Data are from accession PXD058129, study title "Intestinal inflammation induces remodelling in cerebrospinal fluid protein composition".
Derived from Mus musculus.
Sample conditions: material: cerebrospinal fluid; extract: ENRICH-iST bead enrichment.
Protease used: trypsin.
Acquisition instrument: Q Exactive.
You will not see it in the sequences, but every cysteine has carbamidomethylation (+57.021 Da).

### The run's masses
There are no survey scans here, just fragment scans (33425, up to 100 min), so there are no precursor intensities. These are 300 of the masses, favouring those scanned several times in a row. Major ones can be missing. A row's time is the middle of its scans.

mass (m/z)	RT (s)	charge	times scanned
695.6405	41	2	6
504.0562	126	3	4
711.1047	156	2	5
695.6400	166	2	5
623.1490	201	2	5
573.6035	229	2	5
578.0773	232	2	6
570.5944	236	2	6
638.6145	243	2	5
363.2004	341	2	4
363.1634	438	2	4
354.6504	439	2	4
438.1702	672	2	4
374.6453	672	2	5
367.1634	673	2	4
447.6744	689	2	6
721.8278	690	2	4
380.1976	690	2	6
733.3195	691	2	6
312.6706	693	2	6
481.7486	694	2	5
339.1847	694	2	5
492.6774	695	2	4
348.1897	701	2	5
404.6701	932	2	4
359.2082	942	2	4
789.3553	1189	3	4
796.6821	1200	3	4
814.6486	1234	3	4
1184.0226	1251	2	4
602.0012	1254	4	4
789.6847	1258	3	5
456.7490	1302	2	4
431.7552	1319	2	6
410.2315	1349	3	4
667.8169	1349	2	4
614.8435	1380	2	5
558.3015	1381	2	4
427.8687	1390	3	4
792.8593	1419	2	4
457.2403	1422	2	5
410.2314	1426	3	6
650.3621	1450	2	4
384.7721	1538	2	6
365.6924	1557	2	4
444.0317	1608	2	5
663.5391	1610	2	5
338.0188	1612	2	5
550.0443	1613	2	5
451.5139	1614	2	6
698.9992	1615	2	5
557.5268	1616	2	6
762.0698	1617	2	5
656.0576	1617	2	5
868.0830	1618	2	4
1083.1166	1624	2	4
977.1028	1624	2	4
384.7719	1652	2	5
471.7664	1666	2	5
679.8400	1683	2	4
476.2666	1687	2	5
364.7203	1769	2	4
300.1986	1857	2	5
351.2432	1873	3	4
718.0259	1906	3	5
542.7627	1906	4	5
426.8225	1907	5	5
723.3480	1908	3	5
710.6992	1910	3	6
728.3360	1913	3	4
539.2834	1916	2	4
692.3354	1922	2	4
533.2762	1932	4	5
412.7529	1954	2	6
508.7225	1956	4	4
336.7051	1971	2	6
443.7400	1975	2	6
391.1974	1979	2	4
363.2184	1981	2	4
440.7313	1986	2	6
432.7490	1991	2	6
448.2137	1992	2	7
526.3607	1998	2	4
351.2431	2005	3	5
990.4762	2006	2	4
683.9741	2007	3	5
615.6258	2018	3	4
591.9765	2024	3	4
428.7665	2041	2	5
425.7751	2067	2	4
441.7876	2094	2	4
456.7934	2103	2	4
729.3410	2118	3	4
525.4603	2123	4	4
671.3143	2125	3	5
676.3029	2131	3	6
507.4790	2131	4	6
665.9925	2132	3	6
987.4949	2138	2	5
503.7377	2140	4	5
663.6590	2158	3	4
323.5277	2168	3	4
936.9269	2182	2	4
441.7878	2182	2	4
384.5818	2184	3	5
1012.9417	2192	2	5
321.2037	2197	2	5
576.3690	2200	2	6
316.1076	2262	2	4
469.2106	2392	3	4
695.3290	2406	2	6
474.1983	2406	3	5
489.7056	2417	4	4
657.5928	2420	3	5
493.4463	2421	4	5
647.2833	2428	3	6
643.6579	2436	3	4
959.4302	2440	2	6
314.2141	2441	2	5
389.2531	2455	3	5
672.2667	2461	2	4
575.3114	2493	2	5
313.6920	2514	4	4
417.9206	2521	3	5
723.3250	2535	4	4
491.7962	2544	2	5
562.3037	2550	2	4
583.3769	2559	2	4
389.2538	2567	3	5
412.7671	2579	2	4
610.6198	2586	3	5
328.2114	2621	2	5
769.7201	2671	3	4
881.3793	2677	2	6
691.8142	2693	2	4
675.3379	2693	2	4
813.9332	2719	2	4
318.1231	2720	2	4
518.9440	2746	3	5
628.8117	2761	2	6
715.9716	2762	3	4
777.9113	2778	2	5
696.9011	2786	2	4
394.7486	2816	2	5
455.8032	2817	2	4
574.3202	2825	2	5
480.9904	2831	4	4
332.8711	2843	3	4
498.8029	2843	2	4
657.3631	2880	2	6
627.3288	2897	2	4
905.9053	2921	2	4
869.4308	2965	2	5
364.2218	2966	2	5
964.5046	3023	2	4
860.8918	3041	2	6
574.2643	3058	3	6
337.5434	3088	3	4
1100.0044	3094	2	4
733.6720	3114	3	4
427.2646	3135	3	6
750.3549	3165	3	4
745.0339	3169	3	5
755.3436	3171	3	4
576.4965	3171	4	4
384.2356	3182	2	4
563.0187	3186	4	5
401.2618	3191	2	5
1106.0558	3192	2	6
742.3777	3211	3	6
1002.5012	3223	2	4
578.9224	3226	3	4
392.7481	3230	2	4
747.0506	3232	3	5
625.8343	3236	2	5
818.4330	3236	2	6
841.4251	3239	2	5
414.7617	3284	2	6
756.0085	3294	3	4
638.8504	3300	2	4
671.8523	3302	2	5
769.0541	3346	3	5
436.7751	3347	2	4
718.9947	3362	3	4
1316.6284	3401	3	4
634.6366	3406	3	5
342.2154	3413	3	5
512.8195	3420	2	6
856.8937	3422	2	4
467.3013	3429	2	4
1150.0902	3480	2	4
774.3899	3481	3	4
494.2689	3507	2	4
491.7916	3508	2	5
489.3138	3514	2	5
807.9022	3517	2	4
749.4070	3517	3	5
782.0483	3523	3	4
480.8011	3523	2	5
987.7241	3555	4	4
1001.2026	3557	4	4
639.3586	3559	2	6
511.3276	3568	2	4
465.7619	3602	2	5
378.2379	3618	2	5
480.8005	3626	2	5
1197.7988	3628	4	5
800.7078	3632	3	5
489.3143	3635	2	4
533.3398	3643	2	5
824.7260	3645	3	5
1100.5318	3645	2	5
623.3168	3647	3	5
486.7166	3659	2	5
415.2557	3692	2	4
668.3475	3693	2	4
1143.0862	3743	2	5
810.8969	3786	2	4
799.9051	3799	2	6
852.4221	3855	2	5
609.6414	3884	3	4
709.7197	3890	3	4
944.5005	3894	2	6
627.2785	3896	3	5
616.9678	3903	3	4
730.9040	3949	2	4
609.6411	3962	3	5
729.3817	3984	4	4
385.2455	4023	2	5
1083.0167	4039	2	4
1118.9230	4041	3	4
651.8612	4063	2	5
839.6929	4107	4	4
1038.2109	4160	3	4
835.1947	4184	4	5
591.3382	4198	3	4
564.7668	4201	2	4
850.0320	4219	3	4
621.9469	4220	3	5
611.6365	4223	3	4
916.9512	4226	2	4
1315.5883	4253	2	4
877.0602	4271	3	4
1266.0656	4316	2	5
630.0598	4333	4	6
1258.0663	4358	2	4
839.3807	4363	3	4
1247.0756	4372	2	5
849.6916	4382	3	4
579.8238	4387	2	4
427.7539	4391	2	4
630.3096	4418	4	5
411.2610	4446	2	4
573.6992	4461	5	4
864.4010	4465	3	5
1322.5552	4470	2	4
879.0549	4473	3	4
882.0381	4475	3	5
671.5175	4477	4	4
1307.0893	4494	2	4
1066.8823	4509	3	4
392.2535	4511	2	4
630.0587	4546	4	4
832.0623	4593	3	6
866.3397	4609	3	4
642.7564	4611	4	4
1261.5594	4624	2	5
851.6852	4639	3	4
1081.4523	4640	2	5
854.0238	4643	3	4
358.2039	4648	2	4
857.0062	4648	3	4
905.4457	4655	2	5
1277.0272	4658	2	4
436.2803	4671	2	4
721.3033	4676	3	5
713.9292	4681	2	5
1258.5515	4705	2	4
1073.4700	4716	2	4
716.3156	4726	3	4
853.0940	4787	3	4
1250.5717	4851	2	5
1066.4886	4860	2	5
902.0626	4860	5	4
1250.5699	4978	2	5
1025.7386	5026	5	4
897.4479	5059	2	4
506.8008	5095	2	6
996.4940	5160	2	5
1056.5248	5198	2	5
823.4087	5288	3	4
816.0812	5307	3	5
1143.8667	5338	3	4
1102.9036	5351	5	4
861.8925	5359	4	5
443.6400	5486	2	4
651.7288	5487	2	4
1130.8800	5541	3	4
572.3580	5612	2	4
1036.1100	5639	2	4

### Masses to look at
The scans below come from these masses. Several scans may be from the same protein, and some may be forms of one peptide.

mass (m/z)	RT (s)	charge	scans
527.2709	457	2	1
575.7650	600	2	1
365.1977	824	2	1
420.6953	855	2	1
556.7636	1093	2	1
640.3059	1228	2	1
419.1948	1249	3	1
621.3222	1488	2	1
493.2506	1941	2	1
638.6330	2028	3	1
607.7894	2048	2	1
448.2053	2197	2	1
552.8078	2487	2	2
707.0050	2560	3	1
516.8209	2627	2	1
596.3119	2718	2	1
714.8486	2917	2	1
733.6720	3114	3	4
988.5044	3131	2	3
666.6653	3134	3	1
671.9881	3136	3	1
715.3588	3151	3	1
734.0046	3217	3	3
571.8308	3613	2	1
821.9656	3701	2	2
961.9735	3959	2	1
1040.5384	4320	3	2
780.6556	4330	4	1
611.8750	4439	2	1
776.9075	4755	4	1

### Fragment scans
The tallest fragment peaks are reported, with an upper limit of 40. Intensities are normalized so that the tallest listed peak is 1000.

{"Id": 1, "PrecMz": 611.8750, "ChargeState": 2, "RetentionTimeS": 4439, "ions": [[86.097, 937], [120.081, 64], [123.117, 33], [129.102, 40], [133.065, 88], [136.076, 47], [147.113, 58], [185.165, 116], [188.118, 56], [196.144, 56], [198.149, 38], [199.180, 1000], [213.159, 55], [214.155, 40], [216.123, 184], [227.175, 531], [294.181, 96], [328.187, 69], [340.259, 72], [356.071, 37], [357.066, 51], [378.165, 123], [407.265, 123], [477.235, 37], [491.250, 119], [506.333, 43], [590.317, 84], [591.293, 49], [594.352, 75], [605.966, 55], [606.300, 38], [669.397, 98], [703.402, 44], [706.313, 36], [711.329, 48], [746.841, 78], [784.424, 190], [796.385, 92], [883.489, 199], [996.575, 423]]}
Shortlist:
  LILVDYVLFK - 0.99
Source protein: Protein Z-dependent protease inhibitor (Serpina10, Q8R121)
Annotation:
L/I immonium 86.10
F immonium 120.08
y1-H2O 129.10
Y immonium 136.08
y1 147.11
internal LV-CO 185.17
a2 199.18
internal LV 213.16
b2 227.18
y2 294.18
internal LVD 328.19
b3 340.26
internal VDY 378.17
y3 407.27
internal VDYV 477.24
internal LVDY 491.25
y4 506.33
y5 669.40
y6 784.42
y7 883.49
y8 996.58

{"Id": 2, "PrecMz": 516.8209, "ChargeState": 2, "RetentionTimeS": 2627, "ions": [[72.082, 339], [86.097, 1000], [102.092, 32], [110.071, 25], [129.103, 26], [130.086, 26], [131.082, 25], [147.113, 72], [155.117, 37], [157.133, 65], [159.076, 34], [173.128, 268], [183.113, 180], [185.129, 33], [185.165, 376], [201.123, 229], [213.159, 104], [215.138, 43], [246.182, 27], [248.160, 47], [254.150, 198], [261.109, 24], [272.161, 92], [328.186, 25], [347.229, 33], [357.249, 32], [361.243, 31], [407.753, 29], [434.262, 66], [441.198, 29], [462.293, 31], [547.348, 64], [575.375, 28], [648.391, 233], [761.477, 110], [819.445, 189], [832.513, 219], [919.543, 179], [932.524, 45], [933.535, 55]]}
Shortlist:
  LSALTLSTVK - 0.99
Source protein: Neurexin-2 (Nrxn2, E9Q7X7)
Annotation:
V immonium 72.08
L/I immonium 86.10
y1-H2O 129.10
y1-NH3 130.09
internal SA-CO 131.08
y1 147.11
internal AL-CO 157.13
internal SA 159.08
a2 173.13
b2-H2O 183.11
internal AL 185.13
b2 201.12
internal LT 215.14
y2 246.18
b3-H2O 254.15
b3 272.16
y3 347.23
y8-H2O++ 407.75
y4 434.26
y5 547.35
y6 648.39
y7 761.48
y8 832.51
y9 919.54
Probable second peptide in the scan: VLDELTLTK [z=2] - b2 213.16, y2 248.16, b3 328.19, y3 361.24, y4 462.29, y5 575.38, y7 819.45, y8 932.52

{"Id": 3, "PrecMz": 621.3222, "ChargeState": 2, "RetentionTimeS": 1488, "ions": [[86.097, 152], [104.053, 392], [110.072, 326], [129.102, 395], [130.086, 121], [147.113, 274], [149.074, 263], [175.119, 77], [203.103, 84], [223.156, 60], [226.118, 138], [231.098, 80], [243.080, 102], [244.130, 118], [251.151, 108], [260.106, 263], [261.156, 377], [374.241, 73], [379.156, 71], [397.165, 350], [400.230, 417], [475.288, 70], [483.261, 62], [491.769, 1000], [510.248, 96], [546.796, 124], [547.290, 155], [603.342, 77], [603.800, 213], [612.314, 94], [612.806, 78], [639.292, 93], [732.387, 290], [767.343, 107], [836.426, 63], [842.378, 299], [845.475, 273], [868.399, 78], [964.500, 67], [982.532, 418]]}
Shortlist:
  MQHLEQTLNK - 0.90
Source protein: Alpha-1-antitrypsin 1-5 (Serpina1e, Q00898) (or a close relative)
Annotation:
L/I immonium 86.10
M immonium 104.05
H immonium 110.07
y1-H2O 129.10
y1-NH3 130.09
y1 147.11
internal HL-CO 223.16
b2-NH3 243.08
y2-NH3 244.13
internal HL 251.15
b2 260.11
y2 261.16
y3 374.24
b3-H2O 379.16
b3 397.17
y4 475.29
y8-NH3++ 483.26
y8++ 491.77
b4 510.25
y9-H2O++ 546.80
y9-NH3++ 547.29
y5 603.34
p-H2O++ 612.31
p-NH3++ 612.81
b5 639.29
y6 732.39
b6 767.34
y7 845.48
b7 868.40
y8 982.53

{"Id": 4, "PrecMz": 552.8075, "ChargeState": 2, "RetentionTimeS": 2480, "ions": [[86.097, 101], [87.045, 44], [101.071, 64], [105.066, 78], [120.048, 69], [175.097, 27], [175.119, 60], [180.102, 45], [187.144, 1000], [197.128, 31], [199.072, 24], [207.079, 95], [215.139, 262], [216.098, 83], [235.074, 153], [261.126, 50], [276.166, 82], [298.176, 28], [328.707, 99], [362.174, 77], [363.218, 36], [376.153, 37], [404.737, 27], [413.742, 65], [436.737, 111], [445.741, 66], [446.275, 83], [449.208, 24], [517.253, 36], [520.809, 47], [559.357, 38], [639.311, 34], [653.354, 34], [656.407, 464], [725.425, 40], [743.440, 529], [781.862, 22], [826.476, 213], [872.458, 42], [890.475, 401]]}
Shortlist:
  TLM(ox)SPLGITR - 0.99
Source protein: Alpha-1-antitrypsin 1-5 (Serpina1e, Q00898) (or a close relative)
Annotation:
L/I immonium 86.10
y1 175.12
a2 187.14
b2-H2O 197.13
internal M(ox)S-CO 207.08
b2 215.14
internal M(ox)S 235.07
internal LM(ox) 261.13
y2 276.17
b3-CH4SO 298.18
y6++ 328.71
b3 362.17
y7-H2O++ 363.22
y8-CH4SO++ 413.74
y8-H2O++ 436.74
y8++ 445.74
y4 446.28
b4 449.21
p-CH4SO++ 520.81
y5 559.36
y6 656.41
y7-H2O 725.43
y7 743.44
y8-CH4SO 826.48
y8-H2O 872.46
y8 890.48

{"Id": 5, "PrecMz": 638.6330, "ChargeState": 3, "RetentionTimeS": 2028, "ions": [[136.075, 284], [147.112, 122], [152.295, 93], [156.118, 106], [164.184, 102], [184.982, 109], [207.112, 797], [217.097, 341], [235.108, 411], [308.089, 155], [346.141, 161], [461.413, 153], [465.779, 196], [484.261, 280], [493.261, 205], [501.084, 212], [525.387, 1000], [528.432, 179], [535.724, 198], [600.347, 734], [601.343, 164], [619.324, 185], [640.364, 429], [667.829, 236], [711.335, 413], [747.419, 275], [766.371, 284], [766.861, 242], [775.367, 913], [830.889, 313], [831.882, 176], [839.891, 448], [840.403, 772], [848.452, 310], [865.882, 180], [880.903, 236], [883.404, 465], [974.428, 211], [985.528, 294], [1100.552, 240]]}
Shortlist:
  FSEGASYADHTFPAERK via the M+1 peak - 0.99
Source protein: Coagulation factor V (F5, O88783)
Annotation:
Y immonium 136.08
y1 147.11
a2 207.11
b2-H2O 217.10
b2 235.11
b3-H2O 346.14
y8-H2O++ 484.26
y8++ 493.26
y5 600.35
y11++ 667.83
y12++ 711.34
y6 747.42
y14-H2O++ 766.37
y14-NH3++ 766.86
y14++ 775.37
y15-H2O++ 830.89
y15++ 839.89
y7 848.45
y16++ 883.40
y8 985.53
y9 1100.55

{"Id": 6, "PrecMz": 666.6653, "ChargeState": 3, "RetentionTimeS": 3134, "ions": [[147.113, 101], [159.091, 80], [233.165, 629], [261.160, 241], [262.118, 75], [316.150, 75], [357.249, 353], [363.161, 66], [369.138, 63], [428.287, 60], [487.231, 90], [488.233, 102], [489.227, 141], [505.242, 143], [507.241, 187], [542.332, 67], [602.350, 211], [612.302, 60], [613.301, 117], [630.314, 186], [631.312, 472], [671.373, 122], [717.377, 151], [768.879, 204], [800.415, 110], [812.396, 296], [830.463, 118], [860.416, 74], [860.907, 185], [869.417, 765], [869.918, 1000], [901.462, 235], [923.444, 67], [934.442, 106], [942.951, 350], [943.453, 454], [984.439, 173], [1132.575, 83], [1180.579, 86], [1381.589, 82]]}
Shortlist: unknown

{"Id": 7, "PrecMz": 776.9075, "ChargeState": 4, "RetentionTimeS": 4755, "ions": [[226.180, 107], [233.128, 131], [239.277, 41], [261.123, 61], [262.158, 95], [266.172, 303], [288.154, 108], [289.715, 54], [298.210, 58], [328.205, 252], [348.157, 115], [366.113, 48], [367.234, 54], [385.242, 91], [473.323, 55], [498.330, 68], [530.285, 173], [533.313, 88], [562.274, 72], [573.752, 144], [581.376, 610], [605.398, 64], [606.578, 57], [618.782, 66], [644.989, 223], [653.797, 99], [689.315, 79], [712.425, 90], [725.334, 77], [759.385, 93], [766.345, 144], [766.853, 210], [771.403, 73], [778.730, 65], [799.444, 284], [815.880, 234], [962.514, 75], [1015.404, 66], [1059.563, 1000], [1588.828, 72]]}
Shortlist:
  AVLTM(ox)DETGTEAAAATVLLAVPYSMPPIVR via the M+1 peak - 0.60
Source protein: a variant or close relative of Alpha-1-antitrypsin 1-5 (Serpina1e, Q00898), if the peptide is right
Annotation:
internal PY-CO 233.13
internal PY 261.12
internal LLA 298.21
internal PYS 348.16
b4-H2O 367.23
b4 385.24
y9++ 530.29
y5 581.38
y6 712.43
y7 799.44
y8 962.51
y9 1059.56

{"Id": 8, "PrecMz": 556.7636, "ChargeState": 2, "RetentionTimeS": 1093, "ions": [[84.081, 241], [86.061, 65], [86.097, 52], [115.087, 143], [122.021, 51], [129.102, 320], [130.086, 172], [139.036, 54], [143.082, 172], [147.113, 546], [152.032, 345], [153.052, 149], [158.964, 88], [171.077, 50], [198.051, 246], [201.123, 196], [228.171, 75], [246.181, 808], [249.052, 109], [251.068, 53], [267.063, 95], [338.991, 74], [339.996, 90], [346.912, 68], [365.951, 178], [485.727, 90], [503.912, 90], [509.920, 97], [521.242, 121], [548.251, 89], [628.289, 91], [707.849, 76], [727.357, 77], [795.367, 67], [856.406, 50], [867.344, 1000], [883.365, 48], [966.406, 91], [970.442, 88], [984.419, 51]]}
Shortlist:
  AANEVSSADVK with a sodium ion in place of a proton (+21.982 Da) (unlocalised) - 0.90
Source protein: Limbic system-associated membrane protein (Lsamp, Q8BLK3)
Annotation:
K-NH3 immonium 84.08
a2 115.09
y1-H2O 129.10
y1-NH3 130.09
b2 143.08
y1 147.11
y2-H2O 228.17
y2 246.18
y9++ 485.73
y10++ 521.24
p-NH3++ 548.25
y6 628.29
y7 727.36
y8 856.41
b9 867.34
b10 966.41
y9 970.44

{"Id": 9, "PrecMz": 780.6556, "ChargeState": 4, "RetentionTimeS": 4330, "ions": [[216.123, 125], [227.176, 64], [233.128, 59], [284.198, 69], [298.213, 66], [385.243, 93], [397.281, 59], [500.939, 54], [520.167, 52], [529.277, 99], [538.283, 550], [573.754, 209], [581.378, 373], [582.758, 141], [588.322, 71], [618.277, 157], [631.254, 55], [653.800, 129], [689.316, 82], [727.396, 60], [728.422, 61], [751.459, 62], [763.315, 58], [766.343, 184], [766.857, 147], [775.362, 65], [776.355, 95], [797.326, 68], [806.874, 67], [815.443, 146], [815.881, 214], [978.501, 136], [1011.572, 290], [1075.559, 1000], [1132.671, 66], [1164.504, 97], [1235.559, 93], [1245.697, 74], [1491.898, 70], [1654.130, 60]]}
Shortlist:
  AVLTM(ox)DETGTEAAAATVLLAVPYSM(ox)PPIVR - 0.90
Source protein: a variant or close relative of Alpha-1-antitrypsin 1-5 (Serpina1e, Q00898)
Annotation:
internal LL 227.18
b3 284.20
internal LLA 298.21
b4 385.24
internal VLLA 397.28
y9-H2O++ 529.28
y9++ 538.28
y5 581.38
y6 728.42
b7 776.36
y7 815.44
y8 978.50
y9 1075.56
b11 1164.50
b12 1235.56

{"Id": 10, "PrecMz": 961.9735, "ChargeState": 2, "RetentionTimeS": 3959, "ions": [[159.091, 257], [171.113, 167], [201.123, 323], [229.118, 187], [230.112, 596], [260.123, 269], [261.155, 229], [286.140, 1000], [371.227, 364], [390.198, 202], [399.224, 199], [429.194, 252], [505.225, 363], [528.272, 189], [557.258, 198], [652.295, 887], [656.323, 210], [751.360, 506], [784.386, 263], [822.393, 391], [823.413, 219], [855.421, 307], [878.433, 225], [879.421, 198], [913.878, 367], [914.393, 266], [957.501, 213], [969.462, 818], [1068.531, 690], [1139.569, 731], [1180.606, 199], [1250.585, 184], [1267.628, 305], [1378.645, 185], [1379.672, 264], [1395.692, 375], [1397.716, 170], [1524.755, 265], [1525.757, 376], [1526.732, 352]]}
Shortlist:
  VADIEQQAVFAVFDENK - 0.99
Source protein: Coagulation factor V (F5, O88783)
Annotation:
b2 171.11
internal DI-CO 201.12
internal DI 229.12
y2 261.16
b3 286.14
a4 371.23
y3 390.20
b4 399.22
internal ADIE 429.19
y4 505.23
b5 528.27
y5 652.30
b6 656.32
y6 751.36
b7 784.39
y7 822.39
b8 855.42
y8 969.46
y9 1068.53
y10 1139.57
y11-NH3 1250.59
y11 1267.63
y12-NH3 1378.65
y12 1395.69

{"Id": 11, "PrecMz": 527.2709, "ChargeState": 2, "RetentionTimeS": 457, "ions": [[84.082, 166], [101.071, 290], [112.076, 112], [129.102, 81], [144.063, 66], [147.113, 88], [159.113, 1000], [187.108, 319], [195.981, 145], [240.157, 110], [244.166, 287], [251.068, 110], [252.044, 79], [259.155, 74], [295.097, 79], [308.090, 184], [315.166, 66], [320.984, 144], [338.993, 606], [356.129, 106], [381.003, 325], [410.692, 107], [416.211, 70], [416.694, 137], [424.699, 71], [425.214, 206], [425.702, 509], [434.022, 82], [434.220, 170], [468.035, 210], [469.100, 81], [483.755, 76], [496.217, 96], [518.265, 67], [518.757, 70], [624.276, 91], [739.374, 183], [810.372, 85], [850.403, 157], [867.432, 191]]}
Shortlist:
  SVQTQHEPK - 0.99
Source protein: Limbic system-associated membrane protein (Lsamp, Q8BLK3)
Annotation:
K-NH3 immonium 84.08
Q immonium 101.07
y1-H2O 129.10
y1 147.11
a2 159.11
b2 187.11
y2 244.17
b3 315.17
b4 416.21
y7-H2O++ 425.21
y7-NH3++ 425.70
y7++ 434.22
y8++ 483.76
internal TQHE 496.22
p-H2O++ 518.27
p-NH3++ 518.76
y6 739.37
b7 810.37
y7-NH3 850.40
y7 867.43

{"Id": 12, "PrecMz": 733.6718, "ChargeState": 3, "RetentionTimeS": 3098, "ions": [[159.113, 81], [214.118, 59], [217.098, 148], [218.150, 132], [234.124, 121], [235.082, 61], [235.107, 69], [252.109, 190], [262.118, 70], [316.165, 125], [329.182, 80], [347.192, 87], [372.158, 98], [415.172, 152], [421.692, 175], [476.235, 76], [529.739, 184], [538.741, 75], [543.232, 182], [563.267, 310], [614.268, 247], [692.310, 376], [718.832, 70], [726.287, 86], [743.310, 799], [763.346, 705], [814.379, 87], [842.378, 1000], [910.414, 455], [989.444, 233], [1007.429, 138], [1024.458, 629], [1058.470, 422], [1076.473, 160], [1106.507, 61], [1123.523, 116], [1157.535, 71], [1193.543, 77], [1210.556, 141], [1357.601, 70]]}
Shortlist:
  NHYQAEVFSVNFAESEEAK - 0.99
Source protein: Alpha-1-antitrypsin 1-5 (Serpina1e, Q00898) (or a close relative)
Annotation:
internal VN 214.12
internal FS-H2O 217.10
y2 218.15
internal NF-CO 234.12
b2-NH3 235.08
internal FS 235.11
b2 252.11
internal NF 262.12
y3-H2O 329.18
y3 347.19
b6++ 372.16
b3 415.17
b7++ 421.69
y4 476.24
b9-H2O++ 529.74
b9++ 538.74
b4 543.23
y5 563.27
b5 614.27
y6 692.31
b12++ 718.83
b6-NH3 726.29
b6 743.31
y7 763.35
a7 814.38
b7 842.38
y8 910.41
b8 989.44
y9-NH3 1007.43
y9 1024.46
b9-H2O 1058.47
b9 1076.47
y10-NH3 1106.51
y10 1123.52
b10-H2O 1157.54
y11 1210.56

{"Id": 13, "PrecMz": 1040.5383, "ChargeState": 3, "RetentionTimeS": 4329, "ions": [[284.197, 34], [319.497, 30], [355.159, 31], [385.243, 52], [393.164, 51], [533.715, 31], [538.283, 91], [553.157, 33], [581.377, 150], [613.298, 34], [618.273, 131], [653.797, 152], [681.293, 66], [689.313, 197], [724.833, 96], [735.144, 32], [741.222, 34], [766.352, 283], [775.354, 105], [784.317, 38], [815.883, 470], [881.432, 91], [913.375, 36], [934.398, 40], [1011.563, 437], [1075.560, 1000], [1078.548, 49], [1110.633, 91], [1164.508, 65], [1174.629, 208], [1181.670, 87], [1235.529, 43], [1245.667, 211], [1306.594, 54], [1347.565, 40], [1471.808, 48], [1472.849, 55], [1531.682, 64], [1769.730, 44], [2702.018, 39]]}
Same neutral mass as scan 9, at another charge and at about the same time. The peaks in common include that scan's b3, b4, b11, y5, y9 and y9++.
Shortlist:
  AVLTM(ox)DETGTEAAAATVLLAVPYSM(ox)PPIVR - 0.90
Source protein: a variant or close relative of Alpha-1-antitrypsin 1-5 (Serpina1e, Q00898)
Annotation:
b3 284.20
b4 385.24
y9++ 538.28
y5 581.38
y9-CH4SO 1011.56
y9 1075.56
y10-CH4SO 1110.63
b11 1164.51
y10 1174.63
y11-CH4SO 1181.67
y11 1245.67
b13 1306.59
b16-H2O 1531.68

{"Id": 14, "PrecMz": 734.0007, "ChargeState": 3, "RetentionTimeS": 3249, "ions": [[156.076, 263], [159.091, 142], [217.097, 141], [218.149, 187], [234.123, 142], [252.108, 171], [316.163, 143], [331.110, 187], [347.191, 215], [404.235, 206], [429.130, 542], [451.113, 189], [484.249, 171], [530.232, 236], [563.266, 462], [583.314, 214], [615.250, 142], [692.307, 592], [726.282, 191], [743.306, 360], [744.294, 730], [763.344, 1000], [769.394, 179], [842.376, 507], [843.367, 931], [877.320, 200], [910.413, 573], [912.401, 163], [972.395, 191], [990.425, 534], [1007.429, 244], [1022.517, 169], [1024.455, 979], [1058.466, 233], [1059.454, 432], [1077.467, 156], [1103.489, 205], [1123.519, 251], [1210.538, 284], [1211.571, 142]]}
Compared with scan 12, the neutral mass is about 0.99 Da heavier. Recurring here: that scan's y2, y3, y5, y6, y7, y8, y9 and y10. Shifted by that mass: that scan's b5 to 615.25, b6 to 744.29, b7 to 843.37, b8 to 990.43, b9 to 1077.47.
Shortlist:
  NHYQ(deam)AEVFSVNFAESEEAK - 0.85
  N(deam)HYQAEVFSVNFAESEEAK - 0.10
The fragments leave the site open.
Source protein: Alpha-1-antitrypsin 1-5 (Serpina1e, Q00898) (or a close relative)
Annotation (first sequence):
y2 218.15
b2 252.11
y3 347.19
b9-H2O++ 530.23
y5 563.27
b5 615.25
y6 692.31
b6-H2O 726.28
b6 744.29
y7 763.34
b7 843.37
y8 910.41
b8 990.43
y9-NH3 1007.43
y9 1024.46
b9-H2O 1059.45
b9 1077.47
y10 1123.52

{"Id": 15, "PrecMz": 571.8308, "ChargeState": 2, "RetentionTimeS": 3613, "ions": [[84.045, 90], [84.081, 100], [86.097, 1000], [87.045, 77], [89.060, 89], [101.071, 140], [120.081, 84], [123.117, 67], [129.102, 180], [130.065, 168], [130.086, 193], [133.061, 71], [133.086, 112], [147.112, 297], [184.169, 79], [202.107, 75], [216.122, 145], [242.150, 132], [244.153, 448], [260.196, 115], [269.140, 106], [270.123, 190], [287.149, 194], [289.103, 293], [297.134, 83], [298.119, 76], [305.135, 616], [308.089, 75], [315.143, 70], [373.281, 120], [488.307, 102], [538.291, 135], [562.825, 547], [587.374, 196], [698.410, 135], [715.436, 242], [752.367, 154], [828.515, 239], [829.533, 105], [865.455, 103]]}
Shortlist:
  QWLQVDLLK - 0.99
Source protein: Coagulation factor V (F5, O88783)
Annotation:
Q-NH3 immonium 84.05
K-NH3 immonium 84.08
L/I immonium 86.10
a1 101.07
y1-H2O 129.10
y1-NH3 130.09
y1 147.11
internal LQ 242.15
y2 260.20
a2 287.15
b2-H2O 297.13
b2-NH3 298.12
b2 315.14
y3 373.28
y4 488.31
p-H2O++ 562.83
y5 587.37
y6-NH3 698.41
y6 715.44
b6-H2O 752.37
y7 828.52
b7-H2O 865.46

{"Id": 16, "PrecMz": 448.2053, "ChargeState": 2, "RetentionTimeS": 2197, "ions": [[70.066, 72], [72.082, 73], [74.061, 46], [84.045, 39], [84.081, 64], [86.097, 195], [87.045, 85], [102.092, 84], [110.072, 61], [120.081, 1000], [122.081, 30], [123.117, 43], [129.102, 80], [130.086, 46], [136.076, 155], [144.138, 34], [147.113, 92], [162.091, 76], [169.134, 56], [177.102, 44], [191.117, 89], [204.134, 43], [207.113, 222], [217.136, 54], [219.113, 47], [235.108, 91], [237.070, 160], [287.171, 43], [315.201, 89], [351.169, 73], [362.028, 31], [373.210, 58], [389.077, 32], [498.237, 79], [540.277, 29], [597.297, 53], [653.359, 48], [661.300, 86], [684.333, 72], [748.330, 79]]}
Shortlist:
  FSYFM(ox)GK - 0.99
Source protein: Complement component C9 (C9, P06683)
Annotation:
K-NH3 immonium 84.08
F immonium 120.08
y1-H2O 129.10
y1-NH3 130.09
Y immonium 136.08
y1 147.11
y2 204.13
a2 207.11
b2 235.11
y3-CH4SO 287.17
y3 351.17
y4 498.24
y5 661.30
y6-CH4SO 684.33
y6 748.33

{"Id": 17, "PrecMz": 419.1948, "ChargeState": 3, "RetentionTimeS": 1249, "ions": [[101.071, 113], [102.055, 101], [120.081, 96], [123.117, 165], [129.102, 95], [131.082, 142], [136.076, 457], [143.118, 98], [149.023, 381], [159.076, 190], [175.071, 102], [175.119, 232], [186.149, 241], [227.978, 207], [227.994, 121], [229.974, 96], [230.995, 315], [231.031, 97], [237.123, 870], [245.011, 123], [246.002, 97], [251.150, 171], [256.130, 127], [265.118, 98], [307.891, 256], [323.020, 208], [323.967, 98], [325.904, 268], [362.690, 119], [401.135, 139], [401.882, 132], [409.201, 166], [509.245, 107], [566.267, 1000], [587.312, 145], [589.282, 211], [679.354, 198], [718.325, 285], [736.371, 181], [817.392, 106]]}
Shortlist:
  TYSSVEYNHR - 0.99
Source protein: Pro-cathepsin H (Ctsh, P49935)
Annotation:
E immonium 102.06
Y immonium 136.08
y1 175.12
a2 237.12
b2 265.12
y6++ 409.20
y4 589.28
y5 718.33
y6 817.39
Probable second peptide in the scan: TGIGNGYR [z=2] - b2 159.08, y4 509.25, y5 566.27, y6 679.35, y7 736.37

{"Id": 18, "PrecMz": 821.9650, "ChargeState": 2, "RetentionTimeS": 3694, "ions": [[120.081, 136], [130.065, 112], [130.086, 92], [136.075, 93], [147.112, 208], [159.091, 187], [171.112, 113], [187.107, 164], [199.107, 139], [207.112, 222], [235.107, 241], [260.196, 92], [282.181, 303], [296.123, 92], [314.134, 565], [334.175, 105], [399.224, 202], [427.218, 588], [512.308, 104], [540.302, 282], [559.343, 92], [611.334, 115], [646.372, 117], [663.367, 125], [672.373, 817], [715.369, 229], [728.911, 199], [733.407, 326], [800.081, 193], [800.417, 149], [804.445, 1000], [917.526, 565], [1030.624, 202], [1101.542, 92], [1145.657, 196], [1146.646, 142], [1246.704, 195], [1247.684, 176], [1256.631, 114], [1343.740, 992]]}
Shortlist:
  VSIPTDLIASSGEIIK - 0.99
Source protein: Dystroglycan 1 (Dag1, Q62165)
Annotation:
y1-NH3 130.09
y1 147.11
internal PT-CO 171.11
b2 187.11
internal PT 199.11
y2 260.20
b3-H2O 282.18
internal PTD-H2O 296.12
internal PTD 314.13
internal SIPT 399.22
internal IPTD 427.22
internal PTDLI 540.30
y5 559.34
internal PTDLIA 611.33
y6 646.37
y13-H2O++ 663.37
y13++ 672.37
y14++ 728.91
y7 733.41
y8 804.45
y9 917.53
y13 1343.74

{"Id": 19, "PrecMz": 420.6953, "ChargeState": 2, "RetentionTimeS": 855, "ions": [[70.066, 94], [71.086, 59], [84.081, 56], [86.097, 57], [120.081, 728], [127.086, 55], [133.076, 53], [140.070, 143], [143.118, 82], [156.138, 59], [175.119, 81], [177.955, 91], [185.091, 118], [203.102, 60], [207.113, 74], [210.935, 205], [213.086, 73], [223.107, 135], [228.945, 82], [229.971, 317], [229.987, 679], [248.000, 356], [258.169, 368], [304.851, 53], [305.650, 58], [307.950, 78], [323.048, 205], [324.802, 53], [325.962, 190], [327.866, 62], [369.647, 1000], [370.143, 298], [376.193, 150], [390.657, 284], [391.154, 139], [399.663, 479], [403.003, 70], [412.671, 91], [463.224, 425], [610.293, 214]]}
Shortlist:
  ETFSSNR - 0.98
Source protein: Protein Z-dependent protease inhibitor (Serpina10, Q8R121)
Annotation:
F immonium 120.08
y1 175.12
a2 203.10
b2-H2O 213.09
y5++ 305.65
y3 376.19
y4 463.22
y5 610.29

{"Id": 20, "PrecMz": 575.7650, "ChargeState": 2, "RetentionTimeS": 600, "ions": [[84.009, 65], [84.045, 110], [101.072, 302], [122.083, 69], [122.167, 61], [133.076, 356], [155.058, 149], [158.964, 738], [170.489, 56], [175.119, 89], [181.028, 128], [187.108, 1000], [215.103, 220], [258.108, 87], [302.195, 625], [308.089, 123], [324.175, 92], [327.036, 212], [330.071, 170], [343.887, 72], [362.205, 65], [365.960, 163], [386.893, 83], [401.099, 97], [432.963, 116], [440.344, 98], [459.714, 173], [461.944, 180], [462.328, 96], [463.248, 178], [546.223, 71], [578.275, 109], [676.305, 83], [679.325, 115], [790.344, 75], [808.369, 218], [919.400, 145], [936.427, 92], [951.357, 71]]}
Shortlist:
  DVQETDTSQK - 0.99
Source protein: Alpha-1-antitrypsin 1-5 (Serpina1e, Q00898) (or a close relative)
Annotation:
E-H2O immonium 84.05
Q immonium 101.07
a2 187.11
b2 215.10
y3 362.21
y8-H2O++ 459.71
y4 463.25
y5 578.28
y6 679.33
y7 808.37
y8-NH3 919.40
y8 936.43

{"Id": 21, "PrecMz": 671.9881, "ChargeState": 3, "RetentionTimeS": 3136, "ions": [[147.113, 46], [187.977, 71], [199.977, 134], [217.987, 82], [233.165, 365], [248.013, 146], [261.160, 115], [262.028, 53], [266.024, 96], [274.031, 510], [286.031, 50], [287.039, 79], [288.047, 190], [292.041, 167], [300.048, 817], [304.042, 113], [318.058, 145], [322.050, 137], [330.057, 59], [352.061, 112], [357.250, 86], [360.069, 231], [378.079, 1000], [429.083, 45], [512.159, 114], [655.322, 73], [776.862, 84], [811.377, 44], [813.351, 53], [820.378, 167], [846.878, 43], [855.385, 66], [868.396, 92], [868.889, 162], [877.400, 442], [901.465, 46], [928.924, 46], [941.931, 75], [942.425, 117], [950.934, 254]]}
Shortlist:
  IFNSGADLSGITEENAPLK plus a potassium ion in place of a proton (+37.956 Da), site not determined - 0.40
Source protein: Alpha-1-antitrypsin 1-5 (Serpina1e, Q00898), if the peptide is right
Annotation:
y1 147.11
a2 233.17
b2 261.16
y3 357.25
y15++ 776.86
y16-H2O++ 811.38
y16++ 820.38
y17-H2O++ 868.40
y17-NH3++ 868.89
y17++ 877.40
y8 901.47
y18-H2O++ 941.93
y18-NH3++ 942.43
y18++ 950.93

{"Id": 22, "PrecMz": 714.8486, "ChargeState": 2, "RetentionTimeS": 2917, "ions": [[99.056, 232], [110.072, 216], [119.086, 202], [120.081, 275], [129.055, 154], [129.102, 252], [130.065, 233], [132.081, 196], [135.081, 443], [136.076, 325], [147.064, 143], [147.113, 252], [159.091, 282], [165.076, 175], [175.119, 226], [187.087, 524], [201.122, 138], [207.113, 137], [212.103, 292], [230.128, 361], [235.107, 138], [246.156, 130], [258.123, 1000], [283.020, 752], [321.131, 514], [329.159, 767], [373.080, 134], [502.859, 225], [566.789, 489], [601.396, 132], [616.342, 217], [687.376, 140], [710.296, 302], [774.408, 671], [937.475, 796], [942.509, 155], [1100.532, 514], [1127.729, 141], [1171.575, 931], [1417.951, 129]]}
Shortlist:
  AWAYYSAVNVER - 0.99
Source protein: Coagulation factor V (F5, O88783)
Annotation:
Y immonium 136.08
W immonium 159.09
y1 175.12
internal AY-CO 207.11
a2 230.13
internal AY 235.11
b2 258.12
b3 329.16
y5 616.34
y6 687.38
y7 774.41
y8 937.48
y9 1100.53
y10 1171.58

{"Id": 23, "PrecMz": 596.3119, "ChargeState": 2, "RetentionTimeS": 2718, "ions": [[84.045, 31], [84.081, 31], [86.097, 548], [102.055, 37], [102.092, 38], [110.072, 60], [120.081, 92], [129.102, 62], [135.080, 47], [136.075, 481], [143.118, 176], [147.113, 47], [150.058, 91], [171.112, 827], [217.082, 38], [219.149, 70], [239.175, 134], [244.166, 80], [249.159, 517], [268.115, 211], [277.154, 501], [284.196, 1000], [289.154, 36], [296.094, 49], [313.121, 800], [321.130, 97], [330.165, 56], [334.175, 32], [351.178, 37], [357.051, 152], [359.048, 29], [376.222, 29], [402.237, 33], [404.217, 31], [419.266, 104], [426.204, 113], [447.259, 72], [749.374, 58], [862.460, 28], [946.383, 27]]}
Shortlist: no peptide assigned

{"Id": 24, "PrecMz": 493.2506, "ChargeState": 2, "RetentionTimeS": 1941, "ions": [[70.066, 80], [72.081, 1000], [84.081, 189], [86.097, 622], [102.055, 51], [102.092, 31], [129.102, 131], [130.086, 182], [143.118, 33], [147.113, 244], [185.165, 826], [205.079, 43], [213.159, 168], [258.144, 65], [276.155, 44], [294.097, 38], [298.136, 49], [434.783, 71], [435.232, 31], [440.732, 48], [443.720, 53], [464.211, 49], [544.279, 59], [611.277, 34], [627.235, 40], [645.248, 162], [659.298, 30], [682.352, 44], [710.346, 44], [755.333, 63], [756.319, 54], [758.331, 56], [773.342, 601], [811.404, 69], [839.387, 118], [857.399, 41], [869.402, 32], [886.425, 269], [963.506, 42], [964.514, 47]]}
Shortlist:
  VINDFVEK plus a sodium ion in place of a proton (+21.982 Da), site not determined - 0.90
Source protein: Alpha-1-antitrypsin 1-5 (Serpina1e, Q00898) (or a close relative)
Annotation:
V immonium 72.08
K-NH3 immonium 84.08
L/I immonium 86.10
E immonium 102.06
y1-H2O 129.10
y1-NH3 130.09
y1 147.11
a2 185.17
b2 213.16
y2-H2O 258.14
y2 276.16
y7++ 443.72
b4 464.21
b5 611.28
y5 659.30
a6 682.35
b6 710.35
y6-H2O 755.33
y6-NH3 756.32
y6 773.34
b7 839.39
y7-NH3 869.40
y7 886.43

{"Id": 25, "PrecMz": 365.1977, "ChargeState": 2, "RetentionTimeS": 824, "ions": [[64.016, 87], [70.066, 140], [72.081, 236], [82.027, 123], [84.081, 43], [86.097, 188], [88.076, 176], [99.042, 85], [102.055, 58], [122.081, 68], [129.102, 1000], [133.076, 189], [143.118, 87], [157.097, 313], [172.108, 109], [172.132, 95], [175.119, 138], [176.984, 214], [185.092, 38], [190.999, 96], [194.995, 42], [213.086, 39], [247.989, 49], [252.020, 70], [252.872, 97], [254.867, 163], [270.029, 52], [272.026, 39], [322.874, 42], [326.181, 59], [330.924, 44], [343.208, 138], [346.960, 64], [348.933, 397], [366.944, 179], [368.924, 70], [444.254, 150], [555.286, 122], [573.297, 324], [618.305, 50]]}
Shortlist:
  GVETPAR - 0.95
Source protein: Dystroglycan 1 (Dag1, Q62165)
Annotation:
P immonium 70.07
V immonium 72.08
E immonium 102.06
a2 129.10
b2 157.10
y1 175.12
y3-NH3 326.18
y3 343.21
y4 444.25
y5 573.30

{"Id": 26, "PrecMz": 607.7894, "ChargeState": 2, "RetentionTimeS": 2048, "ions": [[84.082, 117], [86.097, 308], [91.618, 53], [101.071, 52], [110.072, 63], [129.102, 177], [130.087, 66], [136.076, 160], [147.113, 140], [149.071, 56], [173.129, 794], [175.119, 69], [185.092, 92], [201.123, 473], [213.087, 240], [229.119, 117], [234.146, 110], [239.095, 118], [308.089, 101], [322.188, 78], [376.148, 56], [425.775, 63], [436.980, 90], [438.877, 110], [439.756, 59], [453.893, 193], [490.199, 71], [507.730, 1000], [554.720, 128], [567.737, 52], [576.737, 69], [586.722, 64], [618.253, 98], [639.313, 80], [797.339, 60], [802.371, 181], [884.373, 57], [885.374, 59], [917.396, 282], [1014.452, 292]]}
Shortlist:
  SLPDYNQYSK - 0.99
Source protein: Coagulation factor V (F5, O88783)
Annotation:
K-NH3 immonium 84.08
L/I immonium 86.10
Q immonium 101.07
y1-H2O 129.10
y1-NH3 130.09
Y immonium 136.08
y1 147.11
a2 173.13
internal PD-CO 185.09
b2 201.12
internal PD 213.09
y2 234.15
internal PDY 376.15
y8++ 507.73
internal PDYNQ 618.25
y5 639.31
y6 802.37
y7 917.40
y8 1014.45

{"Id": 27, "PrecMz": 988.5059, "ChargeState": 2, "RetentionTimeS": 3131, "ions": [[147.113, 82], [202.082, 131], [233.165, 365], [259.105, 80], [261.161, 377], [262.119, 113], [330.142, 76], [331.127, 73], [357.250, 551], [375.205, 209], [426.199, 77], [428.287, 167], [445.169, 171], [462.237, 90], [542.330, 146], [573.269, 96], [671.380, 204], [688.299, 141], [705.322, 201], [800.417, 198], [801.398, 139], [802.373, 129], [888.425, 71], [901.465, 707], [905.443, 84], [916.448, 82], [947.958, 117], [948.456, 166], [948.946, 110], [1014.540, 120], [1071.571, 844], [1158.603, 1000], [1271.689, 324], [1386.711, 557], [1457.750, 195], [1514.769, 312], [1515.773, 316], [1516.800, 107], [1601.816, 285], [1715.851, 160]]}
Shortlist:
  IFNSGADLSGITEENAPLK - 0.99
Source protein: Alpha-1-antitrypsin 1-5 (Serpina1e, Q00898)
Annotation:
y1 147.11
internal NS 202.08
a2 233.17
internal NSG 259.11
b2 261.16
internal FN 262.12
internal NSGA 330.14
internal SGAD 331.13
y3 357.25
b3 375.21
y4 428.29
b4 462.24
y5 542.33
b6-NH3 573.27
y6 671.38
b7-NH3 688.30
b7 705.32
y7 800.42
y16++ 801.40
y8 901.47
b9 905.44
y9 1014.54
y10 1071.57
y11 1158.60
y12 1271.69
y13 1386.71
y14 1457.75
y15 1514.77
y15 isotope 1515.77
y16 1601.82
y17 1715.85

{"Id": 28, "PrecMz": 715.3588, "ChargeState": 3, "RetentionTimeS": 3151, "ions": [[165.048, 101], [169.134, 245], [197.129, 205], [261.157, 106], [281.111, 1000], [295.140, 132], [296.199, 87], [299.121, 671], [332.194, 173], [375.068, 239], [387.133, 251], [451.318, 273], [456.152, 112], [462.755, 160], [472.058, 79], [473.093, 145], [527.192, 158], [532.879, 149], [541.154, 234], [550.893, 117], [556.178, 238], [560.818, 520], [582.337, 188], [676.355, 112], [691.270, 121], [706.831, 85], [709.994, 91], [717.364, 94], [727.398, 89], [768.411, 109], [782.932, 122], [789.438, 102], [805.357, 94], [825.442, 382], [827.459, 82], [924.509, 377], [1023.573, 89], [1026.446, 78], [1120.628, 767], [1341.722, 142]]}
Shortlist:
  EGAM(ox)SAQLGYPVVGWHIANK - 0.90
Source protein: Dystroglycan 1 (Dag1, Q62165)
Annotation:
internal PV-CO 169.13
internal PV 197.13
y2 261.16
internal PVV 296.20
y3 332.19
b4-H2O 387.13
y8++ 462.76
y10++ 560.82
y5 582.34
internal PVVGWH 676.36
b7 691.27
y13++ 727.40
y6 768.41
y7 825.44
y8 924.51
y9 1023.57
y10 1120.63

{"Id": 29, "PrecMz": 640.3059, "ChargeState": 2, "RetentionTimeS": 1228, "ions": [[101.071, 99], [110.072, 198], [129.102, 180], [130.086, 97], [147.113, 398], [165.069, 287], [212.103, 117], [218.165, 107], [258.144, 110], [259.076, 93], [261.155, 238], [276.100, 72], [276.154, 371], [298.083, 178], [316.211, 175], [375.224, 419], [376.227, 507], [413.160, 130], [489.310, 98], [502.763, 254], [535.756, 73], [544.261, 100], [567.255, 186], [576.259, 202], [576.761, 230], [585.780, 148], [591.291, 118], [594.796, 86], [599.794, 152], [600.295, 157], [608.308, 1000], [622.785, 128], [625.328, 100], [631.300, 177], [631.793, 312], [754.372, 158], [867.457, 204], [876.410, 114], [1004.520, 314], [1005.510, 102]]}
Shortlist:
  M(ox)QHLEQTLNK + a sodium ion in place of a proton (+21.982 Da) (site open) - 0.90
Source protein: Alpha-1-antitrypsin 1-5 (Serpina1e, Q00898) (or a close relative)
Annotation:
Q immonium 101.07
H immonium 110.07
y1-H2O 129.10
y1-NH3 130.09
y1 147.11
b2-CH4SO 212.10
b2-NH3 259.08
y2 261.16
b2 276.10
b3 413.16
y8++ 502.76
b9++ 567.26
p-CH4SO++ 608.31
p-H2O++ 631.30
p-NH3++ 631.79
y6 754.37
y7 867.46
y8 1004.52

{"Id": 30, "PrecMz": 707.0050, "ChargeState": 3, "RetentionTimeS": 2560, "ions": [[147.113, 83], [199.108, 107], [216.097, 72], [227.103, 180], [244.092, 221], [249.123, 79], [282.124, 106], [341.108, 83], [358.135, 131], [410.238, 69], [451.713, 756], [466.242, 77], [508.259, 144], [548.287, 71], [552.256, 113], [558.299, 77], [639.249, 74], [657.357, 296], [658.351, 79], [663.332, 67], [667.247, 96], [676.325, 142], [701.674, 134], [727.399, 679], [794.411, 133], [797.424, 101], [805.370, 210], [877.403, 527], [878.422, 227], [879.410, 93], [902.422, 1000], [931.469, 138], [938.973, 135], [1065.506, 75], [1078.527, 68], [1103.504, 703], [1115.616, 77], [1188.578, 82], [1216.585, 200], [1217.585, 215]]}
Shortlist:
  FEIRTDDPELPEENQASK via the M+1 peak - 0.90
Source protein: Complement C5 (C5, P06684)
Annotation:
y1 147.11
internal PE-CO 199.11
internal EN-CO 216.10
internal PE 227.10
internal EN 244.09
a2 249.12
y8++ 451.71
y9++ 508.26
b9++ 552.26
y6 676.33
y7 805.37
b7 877.40
y8 902.42
b9 1103.50
b10 1216.59
b10 isotope 1217.59

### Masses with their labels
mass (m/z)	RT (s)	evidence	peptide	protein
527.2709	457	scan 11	SVQTQHEPK	Lsamp
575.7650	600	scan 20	DVQETDTSQK	Serpina1e (or a close relative)
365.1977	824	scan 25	GVETPAR	Dag1
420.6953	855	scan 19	ETFSSNR	Serpina10
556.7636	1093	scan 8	AANEVSSADVK plus a sodium ion in place of a proton (+21.982 Da), site not determined	Lsamp
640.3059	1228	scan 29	M(ox)QHLEQTLNK with a sodium ion in place of a proton (+21.982 Da) (unlocalised)	Serpina1e (or a close relative)
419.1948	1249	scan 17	TYSSVEYNHR	Ctsh
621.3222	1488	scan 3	MQHLEQTLNK	Serpina1e (or a close relative)
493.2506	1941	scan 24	VINDFVEK, carrying a sodium ion in place of a proton (+21.982 Da) at an undetermined site	Serpina1e (or a close relative)
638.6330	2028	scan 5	FSEGASYADHTFPAERK via the M+1 peak	F5
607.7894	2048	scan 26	SLPDYNQYSK	F5
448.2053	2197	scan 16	FSYFM(ox)GK	C9
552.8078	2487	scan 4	TLM(ox)SPLGITR	Serpina1e (or a close relative)
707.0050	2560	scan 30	FEIRTDDPELPEENQASK via the M+1 peak	C5
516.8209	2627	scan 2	LSALTLSTVK	Nrxn2
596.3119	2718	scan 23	no label	-
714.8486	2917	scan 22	AWAYYSAVNVER	F5
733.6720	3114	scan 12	NHYQAEVFSVNFAESEEAK	Serpina1e (or a close relative)
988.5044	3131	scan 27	IFNSGADLSGITEENAPLK	Serpina1e
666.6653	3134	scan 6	no label	-
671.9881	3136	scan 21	IFNSGADLSGITEENAPLK with a potassium ion in place of a proton (+37.956 Da) (unlocalised) (only a guess)	Serpina1e, if the peptide is right
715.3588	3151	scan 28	EGAM(ox)SAQLGYPVVGWHIANK	Dag1
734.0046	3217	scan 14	NHYQ(deam)AEVFSVNFAESEEAK (site uncertain)	Serpina1e (or a close relative)
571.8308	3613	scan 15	QWLQVDLLK	F5
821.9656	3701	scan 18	VSIPTDLIASSGEIIK	Dag1
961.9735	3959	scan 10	VADIEQQAVFAVFDENK	F5
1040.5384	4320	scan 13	AVLTM(ox)DETGTEAAAATVLLAVPYSM(ox)PPIVR	a variant or close relative of Serpina1e
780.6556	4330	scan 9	AVLTM(ox)DETGTEAAAATVLLAVPYSM(ox)PPIVR	a variant or close relative of Serpina1e
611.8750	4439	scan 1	LILVDYVLFK	Serpina10
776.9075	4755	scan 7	AVLTM(ox)DETGTEAAAATVLLAVPYSMPPIVR via the M+1 peak (uncertain)	a variant or close relative of Serpina1e, if the peptide is right

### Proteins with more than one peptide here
- Scans 1 and 19: 2 peptides of Protein Z-dependent protease inhibitor (Serpina10, Q8R121). These scans cover residues 154-160 and 234-243 of its 448 residues.
- Scans 3, 4, 9, 12, 13, 14, 20, 24, 27 and 29: 7 peptides of Alpha-1-antitrypsin 1-5 (Serpina1e, Q00898) or of its close relatives. Scans 7 and 21 may belong here too.
- Scans 5, 10, 15, 22 and 26: 5 peptides of Coagulation factor V (F5, O88783). These scans cover residues 121-137, 537-553, 1078-1087, 1687-1698 and 2080-2088 of its 2183 residues.
- Scans 8 and 11: 2 peptides of Limbic system-associated membrane protein (Lsamp, Q8BLK3). These scans cover residues 112-120 and 199-209 of its 341 residues.
- Scans 18, 25 and 28: 3 peptides of Dystroglycan 1 (Dag1, Q62165). These scans cover residues 78-93 and 274-300 of its 893 residues.